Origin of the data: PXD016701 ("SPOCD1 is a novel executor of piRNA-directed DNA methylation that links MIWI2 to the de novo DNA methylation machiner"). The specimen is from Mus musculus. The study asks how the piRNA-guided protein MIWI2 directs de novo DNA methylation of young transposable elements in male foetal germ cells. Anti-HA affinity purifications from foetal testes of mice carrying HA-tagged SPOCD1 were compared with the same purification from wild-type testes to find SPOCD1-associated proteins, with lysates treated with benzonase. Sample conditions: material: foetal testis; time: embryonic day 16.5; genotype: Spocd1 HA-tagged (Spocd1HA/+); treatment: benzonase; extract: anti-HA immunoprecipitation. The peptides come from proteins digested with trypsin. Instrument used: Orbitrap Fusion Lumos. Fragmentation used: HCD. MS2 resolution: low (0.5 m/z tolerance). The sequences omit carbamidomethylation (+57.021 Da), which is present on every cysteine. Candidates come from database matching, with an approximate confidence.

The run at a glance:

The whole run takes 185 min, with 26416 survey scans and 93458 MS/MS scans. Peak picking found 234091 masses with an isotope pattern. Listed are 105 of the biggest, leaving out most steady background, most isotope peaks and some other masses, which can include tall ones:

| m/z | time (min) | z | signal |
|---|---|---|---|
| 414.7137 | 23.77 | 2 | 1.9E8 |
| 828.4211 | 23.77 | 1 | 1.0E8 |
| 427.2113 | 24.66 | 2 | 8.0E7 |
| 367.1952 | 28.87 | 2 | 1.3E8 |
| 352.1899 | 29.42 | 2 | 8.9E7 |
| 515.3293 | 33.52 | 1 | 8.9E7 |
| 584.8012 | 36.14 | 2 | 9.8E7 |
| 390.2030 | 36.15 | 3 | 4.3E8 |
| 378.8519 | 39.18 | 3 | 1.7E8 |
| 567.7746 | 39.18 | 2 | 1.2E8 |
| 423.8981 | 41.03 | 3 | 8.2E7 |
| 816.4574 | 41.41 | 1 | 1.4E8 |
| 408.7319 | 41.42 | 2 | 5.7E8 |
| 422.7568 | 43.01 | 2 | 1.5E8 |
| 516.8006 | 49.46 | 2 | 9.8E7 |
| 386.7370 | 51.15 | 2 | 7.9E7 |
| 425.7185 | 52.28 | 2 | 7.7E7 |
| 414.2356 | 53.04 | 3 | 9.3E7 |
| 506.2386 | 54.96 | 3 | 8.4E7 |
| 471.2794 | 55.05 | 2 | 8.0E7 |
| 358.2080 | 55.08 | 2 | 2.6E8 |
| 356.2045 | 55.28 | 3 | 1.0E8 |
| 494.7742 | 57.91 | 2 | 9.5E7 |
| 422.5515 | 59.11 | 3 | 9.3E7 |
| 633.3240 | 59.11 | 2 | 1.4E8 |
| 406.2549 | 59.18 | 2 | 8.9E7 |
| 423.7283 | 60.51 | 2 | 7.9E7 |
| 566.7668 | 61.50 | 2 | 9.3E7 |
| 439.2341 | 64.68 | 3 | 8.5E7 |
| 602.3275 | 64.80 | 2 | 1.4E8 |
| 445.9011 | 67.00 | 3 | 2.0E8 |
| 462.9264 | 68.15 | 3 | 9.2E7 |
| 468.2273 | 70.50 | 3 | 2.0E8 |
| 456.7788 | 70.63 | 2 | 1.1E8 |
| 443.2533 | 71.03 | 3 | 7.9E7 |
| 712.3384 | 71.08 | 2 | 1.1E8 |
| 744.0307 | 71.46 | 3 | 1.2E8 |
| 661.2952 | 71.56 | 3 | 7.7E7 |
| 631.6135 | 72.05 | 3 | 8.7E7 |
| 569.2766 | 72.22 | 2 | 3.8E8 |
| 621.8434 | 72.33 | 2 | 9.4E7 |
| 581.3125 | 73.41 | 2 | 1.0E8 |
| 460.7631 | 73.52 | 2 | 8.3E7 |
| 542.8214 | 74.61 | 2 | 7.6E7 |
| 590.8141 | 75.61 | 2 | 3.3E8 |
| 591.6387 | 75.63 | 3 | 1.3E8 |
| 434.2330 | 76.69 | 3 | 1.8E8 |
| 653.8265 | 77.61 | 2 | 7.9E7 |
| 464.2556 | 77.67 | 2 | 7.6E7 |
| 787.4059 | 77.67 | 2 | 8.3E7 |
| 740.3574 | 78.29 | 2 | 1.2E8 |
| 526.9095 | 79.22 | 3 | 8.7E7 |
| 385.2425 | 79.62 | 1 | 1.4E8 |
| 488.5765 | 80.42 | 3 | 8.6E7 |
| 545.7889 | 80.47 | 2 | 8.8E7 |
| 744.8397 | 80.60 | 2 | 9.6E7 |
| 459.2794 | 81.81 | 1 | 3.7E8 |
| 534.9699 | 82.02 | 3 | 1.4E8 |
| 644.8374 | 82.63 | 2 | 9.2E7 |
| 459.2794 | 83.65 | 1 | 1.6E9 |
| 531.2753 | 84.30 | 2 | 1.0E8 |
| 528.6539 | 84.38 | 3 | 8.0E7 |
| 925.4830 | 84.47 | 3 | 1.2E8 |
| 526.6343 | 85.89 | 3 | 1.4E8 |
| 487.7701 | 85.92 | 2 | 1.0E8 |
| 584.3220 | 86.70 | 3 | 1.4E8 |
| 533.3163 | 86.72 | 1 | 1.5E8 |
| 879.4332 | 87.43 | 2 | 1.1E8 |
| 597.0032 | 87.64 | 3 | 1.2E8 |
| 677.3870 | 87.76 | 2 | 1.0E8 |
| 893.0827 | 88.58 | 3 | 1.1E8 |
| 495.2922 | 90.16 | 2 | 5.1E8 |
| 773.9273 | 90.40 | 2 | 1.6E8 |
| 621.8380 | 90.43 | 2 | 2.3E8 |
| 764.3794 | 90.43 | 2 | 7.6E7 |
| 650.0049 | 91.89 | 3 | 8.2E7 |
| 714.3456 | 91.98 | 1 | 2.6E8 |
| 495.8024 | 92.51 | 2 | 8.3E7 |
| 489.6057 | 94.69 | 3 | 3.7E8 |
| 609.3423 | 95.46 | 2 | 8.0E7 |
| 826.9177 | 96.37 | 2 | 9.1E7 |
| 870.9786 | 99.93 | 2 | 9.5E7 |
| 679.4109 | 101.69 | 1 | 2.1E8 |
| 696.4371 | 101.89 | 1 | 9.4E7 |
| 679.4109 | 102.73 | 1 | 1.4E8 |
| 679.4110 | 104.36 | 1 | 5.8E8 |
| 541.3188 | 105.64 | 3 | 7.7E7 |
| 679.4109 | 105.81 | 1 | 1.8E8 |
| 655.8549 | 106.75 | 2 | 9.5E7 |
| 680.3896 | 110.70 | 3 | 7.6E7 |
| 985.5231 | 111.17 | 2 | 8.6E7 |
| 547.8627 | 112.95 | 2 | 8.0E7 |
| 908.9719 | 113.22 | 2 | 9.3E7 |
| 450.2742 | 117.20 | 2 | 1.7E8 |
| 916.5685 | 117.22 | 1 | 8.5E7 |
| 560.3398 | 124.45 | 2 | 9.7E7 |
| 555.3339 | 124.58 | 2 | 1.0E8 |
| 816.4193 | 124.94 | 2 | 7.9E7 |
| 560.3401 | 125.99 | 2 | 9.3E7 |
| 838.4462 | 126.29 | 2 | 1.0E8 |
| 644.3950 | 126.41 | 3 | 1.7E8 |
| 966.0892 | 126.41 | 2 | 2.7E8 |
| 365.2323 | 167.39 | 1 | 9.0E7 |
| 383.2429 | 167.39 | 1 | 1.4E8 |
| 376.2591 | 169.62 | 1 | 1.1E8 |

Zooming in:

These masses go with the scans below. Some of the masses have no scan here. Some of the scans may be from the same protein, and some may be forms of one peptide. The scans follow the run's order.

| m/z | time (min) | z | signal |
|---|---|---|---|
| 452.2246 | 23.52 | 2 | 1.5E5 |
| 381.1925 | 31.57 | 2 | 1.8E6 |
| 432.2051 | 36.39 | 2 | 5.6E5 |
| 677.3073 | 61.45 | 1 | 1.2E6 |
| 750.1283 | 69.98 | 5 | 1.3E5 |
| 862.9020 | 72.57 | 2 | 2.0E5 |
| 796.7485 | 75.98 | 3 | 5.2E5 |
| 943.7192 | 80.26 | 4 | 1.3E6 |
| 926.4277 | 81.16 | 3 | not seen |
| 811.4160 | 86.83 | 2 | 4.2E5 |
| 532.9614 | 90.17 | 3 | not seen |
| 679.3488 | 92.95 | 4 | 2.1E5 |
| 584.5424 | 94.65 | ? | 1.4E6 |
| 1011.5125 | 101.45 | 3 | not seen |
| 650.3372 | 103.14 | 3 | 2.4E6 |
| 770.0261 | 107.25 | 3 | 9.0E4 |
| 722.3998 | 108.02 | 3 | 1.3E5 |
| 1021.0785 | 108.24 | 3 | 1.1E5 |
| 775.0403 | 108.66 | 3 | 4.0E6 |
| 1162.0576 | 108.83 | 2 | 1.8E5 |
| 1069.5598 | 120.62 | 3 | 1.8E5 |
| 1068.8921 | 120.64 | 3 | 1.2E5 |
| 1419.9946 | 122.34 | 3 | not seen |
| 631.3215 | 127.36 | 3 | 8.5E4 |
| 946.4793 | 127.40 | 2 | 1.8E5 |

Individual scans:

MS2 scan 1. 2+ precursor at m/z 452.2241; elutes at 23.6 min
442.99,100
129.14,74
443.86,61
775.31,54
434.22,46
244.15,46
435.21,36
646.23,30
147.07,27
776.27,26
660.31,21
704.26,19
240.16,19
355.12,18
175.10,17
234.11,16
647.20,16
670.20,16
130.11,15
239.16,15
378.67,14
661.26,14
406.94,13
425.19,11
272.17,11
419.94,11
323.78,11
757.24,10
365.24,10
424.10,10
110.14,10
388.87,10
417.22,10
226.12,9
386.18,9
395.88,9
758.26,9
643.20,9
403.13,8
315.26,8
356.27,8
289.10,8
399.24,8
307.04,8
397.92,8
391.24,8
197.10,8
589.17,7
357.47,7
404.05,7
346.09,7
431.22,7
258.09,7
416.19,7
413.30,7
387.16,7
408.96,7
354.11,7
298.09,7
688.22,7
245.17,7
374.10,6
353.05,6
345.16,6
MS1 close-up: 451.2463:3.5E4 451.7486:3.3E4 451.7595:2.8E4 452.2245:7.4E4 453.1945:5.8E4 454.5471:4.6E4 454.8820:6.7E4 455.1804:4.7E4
Ion assignments:
| m/z | ion |
|---|---|
| 147.07 | y(1) |
| 244.15 | y(2) |
| 589.17 | y(5) |
| 704.26 | y(6) |
| 775.31 | y(7) |
| 315.26 | b(3) |
| 660.31 | b(6) |
| 757.24 | b(7) |
| 129.14 | y(1)-H2O |
| 226.12 | y(2)-H2O |
| 355.12 | y(3)-H2O |
| 298.09 | b(3)-NH3 |
| 643.20 | b(6)-NH3 |
| 442.99 | prec-H2O++ |
| 776.27 | y(7) M+1 |
Ranking:
- KADSEEPK - very strong, 98%

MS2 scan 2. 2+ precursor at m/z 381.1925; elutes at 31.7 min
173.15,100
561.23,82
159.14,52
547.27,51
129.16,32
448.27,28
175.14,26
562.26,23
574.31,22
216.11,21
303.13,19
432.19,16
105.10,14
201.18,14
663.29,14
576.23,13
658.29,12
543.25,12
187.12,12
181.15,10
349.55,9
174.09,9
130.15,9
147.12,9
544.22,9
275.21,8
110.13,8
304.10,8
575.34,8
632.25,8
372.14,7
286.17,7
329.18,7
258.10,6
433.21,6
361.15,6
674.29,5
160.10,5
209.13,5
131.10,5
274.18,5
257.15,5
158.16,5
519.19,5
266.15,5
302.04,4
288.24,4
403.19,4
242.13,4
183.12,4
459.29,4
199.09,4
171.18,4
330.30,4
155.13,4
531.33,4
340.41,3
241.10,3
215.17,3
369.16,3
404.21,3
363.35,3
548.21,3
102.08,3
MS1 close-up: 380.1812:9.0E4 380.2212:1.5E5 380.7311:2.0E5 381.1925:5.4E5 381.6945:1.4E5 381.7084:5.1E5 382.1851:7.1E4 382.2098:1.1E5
Ion assignments:
| m/z | ion |
|---|---|
| 175.14 | y(1) |
| 274.18 | y(2) |
| 432.19 | y(4) |
| 561.23 | y(5) |
| 632.25 | y(6) |
| 201.18 | b(2) |
| 158.16 | y(1)-NH3 |
| 257.15 | y(2)-NH3 |
| 543.25 | y(5)-H2O |
| 183.12 | b(2)-H2O |
| 102.08 | a(1) |
| 173.15 | a(2) |
| 302.04 | a(3) |
| 433.21 | y(4) M+1 |
| 562.26 | y(5) M+1 |
Ranking:
- EAESAVR - moderate, 80%
- other - very weak, 20%

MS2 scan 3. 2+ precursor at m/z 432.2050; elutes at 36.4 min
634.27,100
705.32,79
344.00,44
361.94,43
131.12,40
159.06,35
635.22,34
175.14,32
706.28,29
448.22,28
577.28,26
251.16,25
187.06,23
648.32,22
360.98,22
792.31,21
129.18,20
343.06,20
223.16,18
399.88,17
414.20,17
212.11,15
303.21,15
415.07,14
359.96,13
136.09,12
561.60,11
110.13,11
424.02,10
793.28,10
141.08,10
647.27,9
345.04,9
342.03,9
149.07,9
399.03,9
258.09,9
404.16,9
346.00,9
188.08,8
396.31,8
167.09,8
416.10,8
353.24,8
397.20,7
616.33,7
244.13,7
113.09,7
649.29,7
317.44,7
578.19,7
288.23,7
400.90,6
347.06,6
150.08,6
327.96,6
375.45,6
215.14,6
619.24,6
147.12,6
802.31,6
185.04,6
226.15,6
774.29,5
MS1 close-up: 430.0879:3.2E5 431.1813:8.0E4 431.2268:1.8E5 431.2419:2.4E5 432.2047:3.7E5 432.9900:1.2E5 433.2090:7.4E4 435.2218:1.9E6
Ion assignments:
| m/z | ion |
|---|---|
| 175.14 | y(1) |
| 288.23 | y(2) |
| 448.22 | y(3) |
| 577.28 | y(4) |
| 634.27 | y(5) |
| 705.32 | y(6) |
| 353.24 | y(6)++ |
| 792.31 | y(7) |
| 159.06 | b(2) |
| 616.33 | y(5)-H2O |
| 774.29 | y(7)-H2O |
| 141.08 | b(2)-H2O |
| 212.11 | b(3)-H2O |
| 131.12 | a(2) |
| 578.19 | y(4) M+1 |
| 635.22 | y(5) M+1 |
| 706.28 | y(6) M+1 |
| 793.28 | y(7) M+1 |
Ranking:
- ASAGECLR - very strong, 99%

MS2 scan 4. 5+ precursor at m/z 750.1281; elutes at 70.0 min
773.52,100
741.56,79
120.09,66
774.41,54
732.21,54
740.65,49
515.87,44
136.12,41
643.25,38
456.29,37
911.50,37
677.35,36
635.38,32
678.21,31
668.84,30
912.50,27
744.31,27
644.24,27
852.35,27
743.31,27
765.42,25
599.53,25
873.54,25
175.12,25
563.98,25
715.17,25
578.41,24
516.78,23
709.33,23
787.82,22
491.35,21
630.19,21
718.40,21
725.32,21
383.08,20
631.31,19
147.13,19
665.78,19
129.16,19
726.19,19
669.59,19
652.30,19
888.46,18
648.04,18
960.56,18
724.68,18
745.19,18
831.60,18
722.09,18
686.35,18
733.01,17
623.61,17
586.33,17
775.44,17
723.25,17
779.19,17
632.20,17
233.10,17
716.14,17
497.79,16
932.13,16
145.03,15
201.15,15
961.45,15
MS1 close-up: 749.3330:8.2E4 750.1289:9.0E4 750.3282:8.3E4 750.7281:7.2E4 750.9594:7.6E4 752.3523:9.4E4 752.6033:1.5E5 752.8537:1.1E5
Ion assignments: -
Ranking: none found

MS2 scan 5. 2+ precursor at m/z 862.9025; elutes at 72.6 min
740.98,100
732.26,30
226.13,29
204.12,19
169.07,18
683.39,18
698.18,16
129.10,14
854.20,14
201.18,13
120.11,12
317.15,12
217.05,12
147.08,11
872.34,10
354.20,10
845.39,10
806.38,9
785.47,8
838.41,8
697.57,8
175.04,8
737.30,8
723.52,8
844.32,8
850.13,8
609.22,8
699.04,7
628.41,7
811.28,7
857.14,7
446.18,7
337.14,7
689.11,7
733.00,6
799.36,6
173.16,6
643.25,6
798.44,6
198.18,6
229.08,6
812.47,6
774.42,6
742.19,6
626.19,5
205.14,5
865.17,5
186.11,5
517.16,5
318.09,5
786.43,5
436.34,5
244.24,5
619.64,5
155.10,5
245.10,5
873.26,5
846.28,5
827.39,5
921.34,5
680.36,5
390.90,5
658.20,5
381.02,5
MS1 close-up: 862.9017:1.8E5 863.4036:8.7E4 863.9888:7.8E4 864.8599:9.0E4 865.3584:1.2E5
Ion assignments:
| m/z | ion |
|---|---|
| 147.08 | y(1) |
| 204.12 | y(2) |
| 317.15 | y(3) |
| 446.18 | y(4) |
| 609.22 | y(5) |
| 737.30 | y(6) |
| 838.41 | y(7) |
| 740.98 | y(12)++ |
| 806.38 | y(13)++ |
| 129.10 | y(1)-H2O |
| 186.11 | y(2)-H2O |
| 683.39 | y(11)-H2O++ |
| 732.26 | y(12)-H2O++ |
| 217.05 | a(2) |
| 854.20 | prec-H2O++ |
Ranking:
- LMPQQCETQYELGK - very strong, 99%

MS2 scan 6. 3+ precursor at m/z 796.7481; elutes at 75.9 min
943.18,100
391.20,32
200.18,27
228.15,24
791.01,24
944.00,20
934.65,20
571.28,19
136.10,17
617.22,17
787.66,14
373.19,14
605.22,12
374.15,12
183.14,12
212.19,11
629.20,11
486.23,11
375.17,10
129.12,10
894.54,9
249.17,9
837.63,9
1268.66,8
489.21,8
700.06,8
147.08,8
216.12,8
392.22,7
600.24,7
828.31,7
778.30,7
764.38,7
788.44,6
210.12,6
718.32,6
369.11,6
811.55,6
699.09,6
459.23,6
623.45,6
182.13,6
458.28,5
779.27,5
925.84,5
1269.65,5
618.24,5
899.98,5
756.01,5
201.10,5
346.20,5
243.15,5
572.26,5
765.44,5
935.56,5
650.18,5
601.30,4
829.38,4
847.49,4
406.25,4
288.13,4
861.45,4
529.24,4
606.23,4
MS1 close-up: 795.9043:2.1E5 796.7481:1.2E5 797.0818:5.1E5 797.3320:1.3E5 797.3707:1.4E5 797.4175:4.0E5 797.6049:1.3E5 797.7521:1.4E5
Ion assignments:
| m/z | ion |
|---|---|
| 147.08 | y(1) |
| 605.22 | y(6) |
| 718.32 | y(7) |
| 529.24 | y(10)++ |
| 1268.66 | y(12) |
| 699.09 | y(13)++ |
| 756.01 | y(14)++ |
| 837.63 | y(15)++ |
| 894.54 | y(16)++ |
| 943.18 | y(17)++ |
| 629.20 | y(17)+++ |
| 228.15 | b(2) |
| 391.20 | b(3) |
| 129.12 | y(1)-H2O |
| 210.12 | b(2)-H2O |
| 373.19 | b(3)-H2O |
| 486.23 | b(4)-H2O |
| 861.45 | b(7)-NH3 |
| 200.18 | a(2) |
| 791.01 | prec-H2O+++ |
| 136.10 | imm(Y) |
| 392.22 | b(3) M+1 |
| 606.23 | y(6) M+1 |
| 1269.65 | y(12) M+1 |
Ranking:
- QVYIPNYNKPNPNQISANSVK - very strong, 99%

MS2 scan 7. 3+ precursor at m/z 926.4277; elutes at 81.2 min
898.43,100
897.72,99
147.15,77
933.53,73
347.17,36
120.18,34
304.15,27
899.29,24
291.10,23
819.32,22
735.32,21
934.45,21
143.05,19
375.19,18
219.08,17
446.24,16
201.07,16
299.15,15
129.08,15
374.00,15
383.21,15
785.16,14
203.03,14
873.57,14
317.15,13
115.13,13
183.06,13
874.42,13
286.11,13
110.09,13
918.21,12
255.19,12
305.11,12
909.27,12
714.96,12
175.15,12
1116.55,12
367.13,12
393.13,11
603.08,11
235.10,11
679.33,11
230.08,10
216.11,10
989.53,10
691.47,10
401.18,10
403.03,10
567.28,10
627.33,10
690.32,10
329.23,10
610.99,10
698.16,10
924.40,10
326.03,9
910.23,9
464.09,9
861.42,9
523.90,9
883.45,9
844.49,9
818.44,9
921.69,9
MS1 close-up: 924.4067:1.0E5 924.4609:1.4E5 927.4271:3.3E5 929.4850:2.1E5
Ion assignments:
| m/z | ion |
|---|---|
| 175.15 | y(1) |
| 304.15 | y(2) |
| 690.32 | y(6) |
| 818.44 | y(7) |
| 691.47 | y(12)++ |
| 735.32 | y(13)++ |
| 897.72 | y(16)++ |
| 143.05 | b(2) |
| 230.08 | b(3) |
| 317.15 | b(4) |
| 464.09 | b(5) |
| 698.16 | b(7) |
| 785.16 | b(8) |
| 1116.55 | b(22)++ |
| 286.11 | y(2)-H2O |
| 299.15 | b(4)-H2O |
| 446.24 | b(5)-H2O |
| 115.13 | a(2) |
| 110.09 | imm(H) |
| 120.18 | imm(F) |
Ranking:
- AASSFFSSQAPEVSEHPAEQGSLEER - very strong, 99%

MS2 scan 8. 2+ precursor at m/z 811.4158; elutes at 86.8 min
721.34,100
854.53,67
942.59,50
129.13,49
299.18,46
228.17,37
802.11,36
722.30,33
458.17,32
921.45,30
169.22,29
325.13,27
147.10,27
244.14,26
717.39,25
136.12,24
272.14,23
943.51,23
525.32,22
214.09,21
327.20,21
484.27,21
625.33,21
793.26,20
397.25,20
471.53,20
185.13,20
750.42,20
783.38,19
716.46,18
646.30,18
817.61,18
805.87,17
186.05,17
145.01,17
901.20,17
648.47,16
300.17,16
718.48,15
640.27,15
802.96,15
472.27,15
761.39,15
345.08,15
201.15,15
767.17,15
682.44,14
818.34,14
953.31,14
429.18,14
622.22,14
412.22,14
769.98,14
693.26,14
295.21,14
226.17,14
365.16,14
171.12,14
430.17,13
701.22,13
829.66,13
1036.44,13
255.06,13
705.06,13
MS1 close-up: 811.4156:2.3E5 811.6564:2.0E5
Ion assignments:
| m/z | ion |
|---|---|
| 147.10 | y(1) |
| 397.25 | y(3) |
| 525.32 | y(4) |
| 721.34 | y(6) |
| 921.45 | y(8) |
| 1036.44 | y(9) |
| 648.47 | y(11)++ |
| 171.12 | b(2) |
| 228.17 | b(3) |
| 327.20 | b(4) |
| 458.17 | b(5) |
| 129.13 | y(1)-H2O |
| 299.18 | a(4) |
| 802.11 | prec-H2O++ |
| 136.12 | imm(Y) |
| 722.30 | y(6) M+1 |
Ranking:
- IGGVMQDSLPVQSYK - very strong, 99%

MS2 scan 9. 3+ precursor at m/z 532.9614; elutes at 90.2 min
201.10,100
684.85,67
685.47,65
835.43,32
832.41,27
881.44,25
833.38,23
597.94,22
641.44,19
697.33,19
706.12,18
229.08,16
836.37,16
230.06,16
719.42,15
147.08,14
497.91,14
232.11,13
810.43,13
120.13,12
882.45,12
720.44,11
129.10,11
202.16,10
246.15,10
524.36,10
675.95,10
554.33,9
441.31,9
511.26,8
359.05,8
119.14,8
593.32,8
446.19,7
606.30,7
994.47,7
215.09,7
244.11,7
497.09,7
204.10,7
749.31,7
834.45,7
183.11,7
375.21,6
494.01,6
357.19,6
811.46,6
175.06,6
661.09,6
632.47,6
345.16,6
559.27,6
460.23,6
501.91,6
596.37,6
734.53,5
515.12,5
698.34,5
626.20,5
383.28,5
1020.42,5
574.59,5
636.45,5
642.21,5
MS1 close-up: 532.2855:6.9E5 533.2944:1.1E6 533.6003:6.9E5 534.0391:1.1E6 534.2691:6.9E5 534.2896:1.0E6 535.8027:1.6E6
Ion assignments:
| m/z | ion |
|---|---|
| 175.06 | y(1) |
| 246.15 | y(2) |
| 383.28 | y(3) |
| 511.26 | y(4) |
| 626.20 | y(5) |
| 697.33 | y(6) |
| 810.43 | y(7) |
| 881.44 | y(8) |
| 441.31 | y(8)++ |
| 994.47 | y(9) |
| 497.91 | y(9)++ |
| 554.33 | y(10)++ |
| 597.94 | y(11)++ |
| 641.44 | y(12)++ |
| 684.85 | y(13)++ |
| 229.08 | b(2) |
| 675.95 | y(13)-H2O++ |
| 201.10 | a(2) |
| 811.46 | y(7) M+1 |
| 882.45 | y(8) M+1 |
Ranking:
- DISSSLIALADKHAR - very strong, 99%

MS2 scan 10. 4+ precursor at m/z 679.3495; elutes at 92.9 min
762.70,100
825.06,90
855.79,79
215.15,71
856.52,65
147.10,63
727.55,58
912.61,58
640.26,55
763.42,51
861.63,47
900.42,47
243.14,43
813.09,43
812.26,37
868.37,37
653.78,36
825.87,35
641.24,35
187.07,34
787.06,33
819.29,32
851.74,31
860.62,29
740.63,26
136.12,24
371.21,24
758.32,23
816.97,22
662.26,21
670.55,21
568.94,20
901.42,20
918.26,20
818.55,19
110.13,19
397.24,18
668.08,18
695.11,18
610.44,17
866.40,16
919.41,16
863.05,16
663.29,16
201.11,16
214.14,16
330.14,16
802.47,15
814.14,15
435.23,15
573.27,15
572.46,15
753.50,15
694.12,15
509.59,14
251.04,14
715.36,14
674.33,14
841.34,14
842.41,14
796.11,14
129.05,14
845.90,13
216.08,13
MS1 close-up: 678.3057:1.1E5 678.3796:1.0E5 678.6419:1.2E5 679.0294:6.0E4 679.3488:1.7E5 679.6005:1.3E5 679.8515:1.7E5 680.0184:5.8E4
Ion assignments:
| m/z | ion |
|---|---|
| 371.21 | y(3) |
| 640.26 | y(6) |
| 753.50 | y(7) |
| 900.42 | y(8) |
| 568.94 | y(10)++ |
| 668.08 | y(12)++ |
| 758.32 | y(21)+++ |
| 825.06 | y(23)+++ |
| 243.14 | b(2) |
| 330.14 | b(3) |
| 215.15 | a(2) |
| 110.13 | imm(H) |
| 901.42 | y(8) M+1 |
Ranking:
- LESLESADHTPTVPTHVFIPGDVPR - very strong, 99%

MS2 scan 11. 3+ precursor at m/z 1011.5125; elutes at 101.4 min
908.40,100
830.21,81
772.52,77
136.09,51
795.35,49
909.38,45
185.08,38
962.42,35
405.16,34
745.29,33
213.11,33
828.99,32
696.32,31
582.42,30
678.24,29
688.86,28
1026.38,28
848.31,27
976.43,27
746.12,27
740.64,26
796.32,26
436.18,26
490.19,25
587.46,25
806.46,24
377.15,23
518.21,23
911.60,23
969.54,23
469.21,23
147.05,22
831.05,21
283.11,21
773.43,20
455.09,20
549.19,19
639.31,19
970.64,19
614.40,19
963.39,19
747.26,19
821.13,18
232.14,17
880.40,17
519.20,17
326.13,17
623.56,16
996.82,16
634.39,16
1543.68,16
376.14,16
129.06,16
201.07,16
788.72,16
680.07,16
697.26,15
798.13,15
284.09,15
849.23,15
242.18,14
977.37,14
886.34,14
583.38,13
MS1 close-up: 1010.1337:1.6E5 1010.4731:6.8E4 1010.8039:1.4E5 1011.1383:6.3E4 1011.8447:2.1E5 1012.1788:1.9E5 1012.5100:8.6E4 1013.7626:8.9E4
Ion assignments:
| m/z | ion |
|---|---|
| 232.14 | y(2) |
| 436.18 | y(4) |
| 549.19 | y(5) |
| 678.24 | y(6) |
| 806.46 | y(7) |
| 969.54 | y(8) |
| 1026.38 | y(9) |
| 1543.68 | y(14) |
| 772.52 | y(14)++ |
| 828.99 | y(15)++ |
| 886.34 | y(16)++ |
| 213.11 | b(2) |
| 201.07 | b(4)++ |
| 795.35 | b(7) |
| 908.40 | b(8) |
| 688.86 | b(13)++ |
| 745.29 | b(14)++ |
| 185.08 | a(2) |
| 880.40 | a(8) |
| 136.09 | imm(Y) |
| 796.32 | b(7) M+1 |
| 909.38 | b(8) M+1 |
Ranking:
- VLTSEQHIPVSANLPSGYLGYQELGM(ox)GR - very strong, 99%

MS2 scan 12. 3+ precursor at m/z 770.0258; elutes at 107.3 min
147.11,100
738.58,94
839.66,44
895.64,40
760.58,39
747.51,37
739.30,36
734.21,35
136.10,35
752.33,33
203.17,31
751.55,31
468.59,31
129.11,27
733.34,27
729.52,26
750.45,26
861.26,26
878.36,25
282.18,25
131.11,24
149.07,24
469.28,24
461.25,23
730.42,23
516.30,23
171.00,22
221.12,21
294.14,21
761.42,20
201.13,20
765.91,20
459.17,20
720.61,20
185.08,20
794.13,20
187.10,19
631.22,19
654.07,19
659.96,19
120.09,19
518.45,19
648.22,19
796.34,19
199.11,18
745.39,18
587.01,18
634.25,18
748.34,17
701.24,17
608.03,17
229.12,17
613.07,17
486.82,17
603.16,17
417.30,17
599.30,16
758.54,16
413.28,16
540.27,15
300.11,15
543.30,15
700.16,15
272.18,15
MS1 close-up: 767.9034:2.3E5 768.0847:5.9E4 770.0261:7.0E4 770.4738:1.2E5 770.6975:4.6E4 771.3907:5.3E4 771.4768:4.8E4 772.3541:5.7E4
Ion assignments:
| m/z | ion |
|---|---|
| 147.11 | y(1) |
| 294.14 | y(2) |
| 750.45 | y(6) |
| 878.36 | y(7) |
| 734.21 | y(12)++ |
| 839.66 | y(14)++ |
| 516.30 | b(5) |
| 631.22 | b(6) |
| 543.30 | b(10)++ |
| 129.11 | y(1)-H2O |
| 199.11 | b(2)-H2O |
| 120.09 | imm(F) |
Ranking:
- ESDPSDPNKDM(ox)VVQLIDDFK - moderate, 65%
- other - very weak, 35%

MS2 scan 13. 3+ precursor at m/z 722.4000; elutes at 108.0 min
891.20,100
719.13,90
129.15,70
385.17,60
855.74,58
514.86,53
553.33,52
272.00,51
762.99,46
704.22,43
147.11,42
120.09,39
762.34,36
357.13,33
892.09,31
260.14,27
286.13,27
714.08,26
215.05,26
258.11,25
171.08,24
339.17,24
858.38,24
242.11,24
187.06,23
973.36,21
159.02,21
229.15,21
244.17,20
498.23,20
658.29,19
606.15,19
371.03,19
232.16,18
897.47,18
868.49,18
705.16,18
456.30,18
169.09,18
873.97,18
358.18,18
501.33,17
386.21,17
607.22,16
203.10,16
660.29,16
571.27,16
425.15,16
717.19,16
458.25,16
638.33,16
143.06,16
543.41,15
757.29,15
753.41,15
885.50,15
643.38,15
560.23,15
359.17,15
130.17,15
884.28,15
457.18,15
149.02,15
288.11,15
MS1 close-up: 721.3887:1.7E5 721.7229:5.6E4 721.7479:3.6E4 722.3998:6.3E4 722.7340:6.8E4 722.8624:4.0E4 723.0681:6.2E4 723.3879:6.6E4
Ion assignments:
| m/z | ion |
|---|---|
| 147.11 | y(1) |
| 260.14 | y(2) |
| 456.30 | y(4) |
| 553.33 | y(5) |
| 753.41 | y(7) |
| 868.49 | y(8) |
| 606.15 | y(11)++ |
| 719.13 | y(13)++ |
| 762.34 | y(14)++ |
| 891.20 | y(16)++ |
| 215.05 | b(2) |
| 272.00 | b(3) |
| 385.17 | b(4) |
| 129.15 | y(1)-H2O |
| 242.11 | y(2)-H2O |
| 187.06 | a(2) |
| 244.17 | a(3) |
| 357.13 | a(4) |
| 855.74 | y(15)++ or b(16)++ |
| 159.02 | imm(W) |
| 386.21 | b(4) M+1 |
Ranking:
- VDGIAWSPETKLDSLPPVIK - very strong, 99%

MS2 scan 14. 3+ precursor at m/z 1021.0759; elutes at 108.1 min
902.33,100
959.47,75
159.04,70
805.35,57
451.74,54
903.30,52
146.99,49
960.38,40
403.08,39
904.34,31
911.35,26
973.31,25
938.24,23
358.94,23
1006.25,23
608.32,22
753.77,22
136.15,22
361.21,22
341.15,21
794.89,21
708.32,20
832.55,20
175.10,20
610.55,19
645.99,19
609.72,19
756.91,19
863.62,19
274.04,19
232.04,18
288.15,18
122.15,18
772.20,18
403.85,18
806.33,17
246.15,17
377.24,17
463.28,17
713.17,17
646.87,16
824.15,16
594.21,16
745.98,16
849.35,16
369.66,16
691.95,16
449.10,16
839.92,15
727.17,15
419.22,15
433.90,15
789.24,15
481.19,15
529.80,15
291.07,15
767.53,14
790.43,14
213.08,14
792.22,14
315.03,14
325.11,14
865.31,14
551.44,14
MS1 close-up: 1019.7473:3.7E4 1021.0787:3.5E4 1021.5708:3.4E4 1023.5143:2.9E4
Ion assignments:
| m/z | ion |
|---|---|
| 175.10 | y(1) |
| 463.28 | y(3) |
| 594.21 | y(4) |
| 708.32 | y(5) |
| 805.35 | y(6) |
| 902.33 | y(7) |
| 451.74 | y(7)++ |
| 959.47 | y(8) |
| 361.21 | b(3) |
| 973.31 | b(8) |
| 136.15 | imm(Y) |
| 159.04 | imm(W) |
| 806.33 | y(6) M+1 |
| 903.30 | y(7) M+1 |
| 960.38 | y(8) M+1 |
Ranking:
- ACESCYTTQSYQWYSWGPPNMQCR at M+1 - strong, 90%

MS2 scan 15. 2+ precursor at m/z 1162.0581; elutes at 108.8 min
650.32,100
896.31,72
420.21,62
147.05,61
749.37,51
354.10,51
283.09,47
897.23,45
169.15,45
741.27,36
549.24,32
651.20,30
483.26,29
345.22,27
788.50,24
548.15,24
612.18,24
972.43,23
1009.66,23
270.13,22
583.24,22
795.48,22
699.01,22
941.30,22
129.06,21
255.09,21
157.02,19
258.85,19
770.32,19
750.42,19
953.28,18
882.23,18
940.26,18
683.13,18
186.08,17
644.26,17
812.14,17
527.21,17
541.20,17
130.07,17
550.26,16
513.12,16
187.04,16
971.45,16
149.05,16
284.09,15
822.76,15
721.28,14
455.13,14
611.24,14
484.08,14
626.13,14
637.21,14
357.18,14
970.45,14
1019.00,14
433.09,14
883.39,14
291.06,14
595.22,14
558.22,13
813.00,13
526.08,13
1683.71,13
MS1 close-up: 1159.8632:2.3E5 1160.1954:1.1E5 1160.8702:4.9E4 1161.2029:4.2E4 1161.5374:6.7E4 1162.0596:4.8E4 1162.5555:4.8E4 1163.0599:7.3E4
Ion assignments:
| m/z | ion |
|---|---|
| 147.05 | y(1) |
| 420.21 | y(3) |
| 549.24 | y(4) |
| 650.32 | y(5) |
| 749.37 | y(6) |
| 896.31 | y(7) |
| 970.45 | y(17)++ |
| 770.32 | b(8) |
| 129.06 | y(1)-H2O |
| 270.13 | b(3)-H2O |
| 357.18 | a(4) |
| 1009.66 | y(8) or y(18)-H2O++ |
| 651.20 | y(5) M+1 |
| 750.42 | y(6) M+1 |
| 897.23 | y(7) M+1 |
Ranking:
- STVPANAEEEAQSLFVTECIK - strong, 90%

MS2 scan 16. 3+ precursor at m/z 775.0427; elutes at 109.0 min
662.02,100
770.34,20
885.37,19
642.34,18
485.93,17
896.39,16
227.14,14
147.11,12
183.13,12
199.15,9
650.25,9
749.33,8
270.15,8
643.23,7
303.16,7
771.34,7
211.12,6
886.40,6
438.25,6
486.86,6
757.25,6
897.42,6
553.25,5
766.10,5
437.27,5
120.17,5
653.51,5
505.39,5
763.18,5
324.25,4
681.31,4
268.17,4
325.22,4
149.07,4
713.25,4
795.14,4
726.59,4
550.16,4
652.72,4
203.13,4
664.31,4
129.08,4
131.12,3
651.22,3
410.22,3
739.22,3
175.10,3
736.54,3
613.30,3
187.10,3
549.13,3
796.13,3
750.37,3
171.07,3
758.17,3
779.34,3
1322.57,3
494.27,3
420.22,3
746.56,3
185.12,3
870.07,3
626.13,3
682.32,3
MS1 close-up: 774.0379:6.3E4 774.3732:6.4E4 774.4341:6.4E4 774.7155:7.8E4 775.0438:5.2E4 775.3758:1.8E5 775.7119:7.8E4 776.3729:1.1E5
Same neutral mass as scan 15, at another charge and at about the same time. Recurring here: that scan's b(8), y(1), y(3), y(4), y(5), y(6) and y(7).
Ion assignments:
| m/z | ion |
|---|---|
| 147.11 | y(1) |
| 420.22 | y(3) |
| 549.13 | y(4) |
| 650.25 | y(5) |
| 749.33 | y(6) |
| 896.39 | y(7) |
| 770.34 | b(8) |
| 550.16 | b(11)++ |
| 129.08 | y(1)-H2O |
| 171.07 | b(2)-H2O |
| 270.15 | b(3)-H2O |
| 438.25 | b(5)-H2O |
| 553.25 | b(6)-NH3 |
| 120.17 | imm(F) |
| 651.22 | y(5) M+1 |
| 750.37 | y(6) M+1 |
| 771.34 | b(8) M+1 |
| 897.42 | y(7) M+1 |
Ranking:
- STVPANAEEEAQSLFVTECIK - very strong, 99%

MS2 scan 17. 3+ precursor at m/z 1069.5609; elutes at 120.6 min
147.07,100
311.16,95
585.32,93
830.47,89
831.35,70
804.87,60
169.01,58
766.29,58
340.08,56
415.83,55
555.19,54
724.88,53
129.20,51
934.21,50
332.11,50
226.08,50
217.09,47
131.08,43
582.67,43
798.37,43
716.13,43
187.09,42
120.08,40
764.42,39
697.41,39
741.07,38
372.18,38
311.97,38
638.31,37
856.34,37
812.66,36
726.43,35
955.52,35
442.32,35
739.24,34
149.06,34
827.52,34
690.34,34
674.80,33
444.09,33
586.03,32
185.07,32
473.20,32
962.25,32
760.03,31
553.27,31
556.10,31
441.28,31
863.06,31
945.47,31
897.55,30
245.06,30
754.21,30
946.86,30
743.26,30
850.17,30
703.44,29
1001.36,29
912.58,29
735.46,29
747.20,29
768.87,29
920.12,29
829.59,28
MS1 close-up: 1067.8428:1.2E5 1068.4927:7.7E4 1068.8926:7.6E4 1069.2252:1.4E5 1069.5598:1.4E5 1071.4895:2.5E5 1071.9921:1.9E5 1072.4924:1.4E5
Ion assignments:
| m/z | ion |
|---|---|
| 147.07 | y(1) |
| 372.18 | y(3) |
| 473.20 | y(4) |
| 830.47 | y(7) |
| 1001.36 | y(9) |
| 703.44 | y(20)+++ |
| 856.34 | b(8) |
| 187.09 | a(2) |
| 120.08 | imm(F) |
Ranking:
- DVSPFPVNPGSIVKDEALAVPAGNPLM(ox)TPQK at M+2 - moderate, 75%
- other - very weak, 25%

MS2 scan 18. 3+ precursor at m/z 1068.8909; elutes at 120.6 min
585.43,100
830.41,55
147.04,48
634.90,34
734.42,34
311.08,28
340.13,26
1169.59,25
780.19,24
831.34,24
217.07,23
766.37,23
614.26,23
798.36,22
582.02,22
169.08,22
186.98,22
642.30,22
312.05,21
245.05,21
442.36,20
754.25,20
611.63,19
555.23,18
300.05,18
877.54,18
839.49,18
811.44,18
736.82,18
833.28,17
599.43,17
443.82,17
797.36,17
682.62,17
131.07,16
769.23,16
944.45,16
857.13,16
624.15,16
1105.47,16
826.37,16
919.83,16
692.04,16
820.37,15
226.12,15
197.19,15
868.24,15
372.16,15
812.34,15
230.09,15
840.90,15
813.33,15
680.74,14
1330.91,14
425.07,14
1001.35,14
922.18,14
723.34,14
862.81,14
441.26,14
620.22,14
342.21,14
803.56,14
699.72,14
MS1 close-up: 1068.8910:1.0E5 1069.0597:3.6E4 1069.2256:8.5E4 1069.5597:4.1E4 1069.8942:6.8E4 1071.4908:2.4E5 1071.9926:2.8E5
Ion assignments:
| m/z | ion |
|---|---|
| 147.04 | y(1) |
| 372.16 | y(3) |
| 620.22 | y(5) |
| 830.41 | y(7) |
| 944.45 | y(8) |
| 1001.35 | y(9) |
| 1169.59 | y(11) |
| 585.43 | y(11)++ |
| 634.90 | y(12)++ |
| 186.98 | a(2) or y(3)++ |
| 831.34 | y(7) M+1 |
Ranking:
- DVSPFPVNPGSIVKDEALAVPAGNPLM(ox)TPQK - strong, 90%

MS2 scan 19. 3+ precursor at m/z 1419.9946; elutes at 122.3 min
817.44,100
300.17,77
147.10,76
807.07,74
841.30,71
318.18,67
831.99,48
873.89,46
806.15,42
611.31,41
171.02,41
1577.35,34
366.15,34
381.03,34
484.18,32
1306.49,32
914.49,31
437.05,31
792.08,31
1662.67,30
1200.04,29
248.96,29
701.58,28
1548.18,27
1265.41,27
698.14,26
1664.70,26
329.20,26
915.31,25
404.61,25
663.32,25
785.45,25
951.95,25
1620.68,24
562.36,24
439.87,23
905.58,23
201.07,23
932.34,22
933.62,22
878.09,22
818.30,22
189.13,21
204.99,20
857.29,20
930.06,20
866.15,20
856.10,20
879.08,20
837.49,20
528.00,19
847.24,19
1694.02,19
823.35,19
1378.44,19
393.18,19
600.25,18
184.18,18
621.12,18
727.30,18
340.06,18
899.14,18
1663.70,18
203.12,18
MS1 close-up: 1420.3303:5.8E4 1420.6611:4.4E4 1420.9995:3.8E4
Ion assignments:
| m/z | ion |
|---|---|
| 611.31 | y(5) |
| 698.14 | y(6) |
| 785.45 | y(7) |
| 393.18 | y(7)++ |
| 914.49 | y(8) |
| 701.58 | y(12)++ |
| 1378.44 | y(26)++ |
| 1548.18 | y(29)++ |
| 1265.41 | y(36)+++ |
| 189.13 | b(2) |
| 318.18 | b(3) |
| 562.36 | b(5) |
| 663.32 | b(6) |
| 381.03 | b(7)++ |
| 300.17 | b(3)-H2O |
Ranking:
- TSEFPTPLFSGPLEPVACGSVISEGSPLTEQEESSPSHDR - strong, 90%

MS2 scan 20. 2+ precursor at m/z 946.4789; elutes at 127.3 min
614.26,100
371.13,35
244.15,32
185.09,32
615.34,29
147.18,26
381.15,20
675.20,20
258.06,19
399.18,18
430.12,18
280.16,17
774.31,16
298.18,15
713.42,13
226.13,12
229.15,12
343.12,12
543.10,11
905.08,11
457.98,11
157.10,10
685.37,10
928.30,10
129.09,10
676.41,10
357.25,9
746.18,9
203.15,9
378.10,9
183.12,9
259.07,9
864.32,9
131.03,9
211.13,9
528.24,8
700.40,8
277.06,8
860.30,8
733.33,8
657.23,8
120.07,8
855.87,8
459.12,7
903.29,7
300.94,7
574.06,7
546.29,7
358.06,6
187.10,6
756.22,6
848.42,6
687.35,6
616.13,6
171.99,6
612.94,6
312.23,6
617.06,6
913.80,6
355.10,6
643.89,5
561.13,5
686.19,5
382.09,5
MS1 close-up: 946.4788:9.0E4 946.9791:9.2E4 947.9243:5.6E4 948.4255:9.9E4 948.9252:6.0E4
Ion assignments:
| m/z | ion |
|---|---|
| 147.18 | y(1) |
| 244.15 | y(2) |
| 357.25 | y(3) |
| 614.26 | y(5) |
| 713.42 | y(6) |
| 185.09 | b(2) |
| 298.18 | b(3) |
| 399.18 | b(4) |
| 546.29 | b(5) |
| 675.20 | b(6) |
| 774.31 | b(7) |
| 129.09 | y(1)-H2O |
| 226.13 | y(2)-H2O |
| 280.16 | b(3)-H2O |
| 381.15 | b(4)-H2O |
| 528.24 | b(5)-H2O |
| 657.23 | b(6)-H2O |
| 157.10 | a(2) |
| 371.13 | a(4) |
| 120.07 | imm(F) |
| 382.09 | b(4)-H2O M+1 |
| 615.34 | y(5) M+1 |
Ranking:
- SPITFEVEEFVPCIPK - very strong, 99%

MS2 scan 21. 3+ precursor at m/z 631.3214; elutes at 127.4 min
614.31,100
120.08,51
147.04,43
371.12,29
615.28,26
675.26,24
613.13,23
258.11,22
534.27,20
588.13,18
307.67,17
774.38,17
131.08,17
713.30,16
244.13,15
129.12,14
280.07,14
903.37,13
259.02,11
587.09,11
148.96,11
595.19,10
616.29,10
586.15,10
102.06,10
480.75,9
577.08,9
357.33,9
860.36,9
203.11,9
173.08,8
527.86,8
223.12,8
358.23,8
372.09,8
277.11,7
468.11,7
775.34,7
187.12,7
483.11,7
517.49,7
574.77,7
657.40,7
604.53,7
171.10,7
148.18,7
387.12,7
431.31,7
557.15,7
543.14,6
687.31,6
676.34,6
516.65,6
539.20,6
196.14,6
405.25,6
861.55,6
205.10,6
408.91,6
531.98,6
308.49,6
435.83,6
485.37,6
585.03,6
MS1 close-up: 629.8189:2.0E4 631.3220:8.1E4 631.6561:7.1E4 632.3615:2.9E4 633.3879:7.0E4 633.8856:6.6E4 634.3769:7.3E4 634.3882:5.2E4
Same neutral mass as scan 20, at another charge and at about the same time. The peaks in common include scan 20's b(6), b(7), y(1), y(2), y(5) and y(6).
Ion assignments:
| m/z | ion |
|---|---|
| 147.04 | y(1) |
| 244.13 | y(2) |
| 614.31 | y(5) |
| 307.67 | y(5)++ |
| 713.30 | y(6) |
| 860.36 | y(7) |
| 675.26 | b(6) |
| 774.38 | b(7) |
| 903.37 | b(8) |
| 516.65 | b(9)++ |
| 129.12 | y(1)-H2O |
| 280.07 | b(3)-H2O |
| 371.12 | a(4) |
| 357.33 | y(3) or y(6)++ |
| 120.08 | imm(F) |
| 615.28 | y(5) M+1 |
| 676.34 | b(6) M+1 |
| 775.34 | b(7) M+1 |
| 861.55 | y(7) M+1 |
Ranking:
- SPITFEVEEFVPCIPK - very strong, 99%

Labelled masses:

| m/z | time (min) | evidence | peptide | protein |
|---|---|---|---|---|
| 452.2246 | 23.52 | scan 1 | KADSEEPK | Nup153 |
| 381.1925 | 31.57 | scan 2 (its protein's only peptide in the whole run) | EAESAVR (uncertain) | Predicted gene 1043 (A0A338P719), if the peptide is right (rests on one peptide) |
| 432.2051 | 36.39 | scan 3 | ASAGECLR | Srpk2 |
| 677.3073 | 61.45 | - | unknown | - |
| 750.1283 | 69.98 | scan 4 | unknown | - |
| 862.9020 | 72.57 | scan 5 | LMPQQCETQYELGK | Spg11 |
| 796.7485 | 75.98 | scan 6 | QVYIPNYNKPNPNQISANSVK | a variant or close relative of Mta1 |
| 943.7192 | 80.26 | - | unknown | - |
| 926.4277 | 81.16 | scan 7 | AASSFFSSQAPEVSEHPAEQGSLEER | Spg11 |
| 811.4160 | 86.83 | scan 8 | IGGVMQDSLPVQSYK | Spg11 |
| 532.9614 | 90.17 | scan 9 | DISSSLIALADKHAR | a variant or close relative of Mta1 |
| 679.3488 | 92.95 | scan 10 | LESLESADHTPTVPTHVFIPGDVPR | Spg11 |
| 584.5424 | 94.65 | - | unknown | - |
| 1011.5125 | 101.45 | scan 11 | VLTSEQHIPVSANLPSGYLGYQELGM(ox)GR | Dock9 |
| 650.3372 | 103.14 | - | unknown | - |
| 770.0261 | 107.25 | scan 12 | ESDPSDPNKDM(ox)VVQLIDDFK (uncertain) | Srpk2, if the peptide is right |
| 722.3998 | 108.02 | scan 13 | VDGIAWSPETKLDSLPPVIK | Nup37 |
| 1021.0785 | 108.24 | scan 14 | ACESCYTTQSYQWYSWGPPNMQCR at M+1 | Mta1 |
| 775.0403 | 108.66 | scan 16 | STVPANAEEEAQSLFVTECIK | Dock9 |
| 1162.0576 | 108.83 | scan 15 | STVPANAEEEAQSLFVTECIK | Dock9 |
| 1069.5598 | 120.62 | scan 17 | DVSPFPVNPGSIVKDEALAVPAGNPLM(ox)TPQK at M+2 (uncertain) | Dock9, if the peptide is right |
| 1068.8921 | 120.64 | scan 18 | DVSPFPVNPGSIVKDEALAVPAGNPLM(ox)TPQK | Dock9 |
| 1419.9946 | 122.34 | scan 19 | TSEFPTPLFSGPLEPVACGSVISEGSPLTEQEESSPSHDR | Srpk2 |
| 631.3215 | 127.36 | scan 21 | SPITFEVEEFVPCIPK | Dock9 |
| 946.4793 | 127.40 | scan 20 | SPITFEVEEFVPCIPK | Dock9 |

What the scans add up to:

- Scans 3 and 19: 2 peptides of SRSF protein kinase 2 (Srpk2, O54781). These scans cover residues 443-482 and 668-675 of its 681 residues. Scan 12 may belong here too.
- Scans 5, 7, 8 and 10: 4 peptides of Spatacsin (Spg11, Q3UHA3). These scans cover residues 362-386, 959-973, 1594-1607 and 1733-1758 of its 2430 residues.
- Scans 6, 9 and 14: 3 peptides of Metastasis-associated protein MTA1 (Mta1, Q8K4B0) or of its close relatives.
- Scans 11, 15, 16, 18, 20 and 21: 4 peptides of Dedicator of cytokinesis protein 9 (Dock9, Q8BIK4). These scans cover residues 106-126, 625-640, 777-804 and 1193-1223 of its 2055 residues. Scan 17 may belong here too.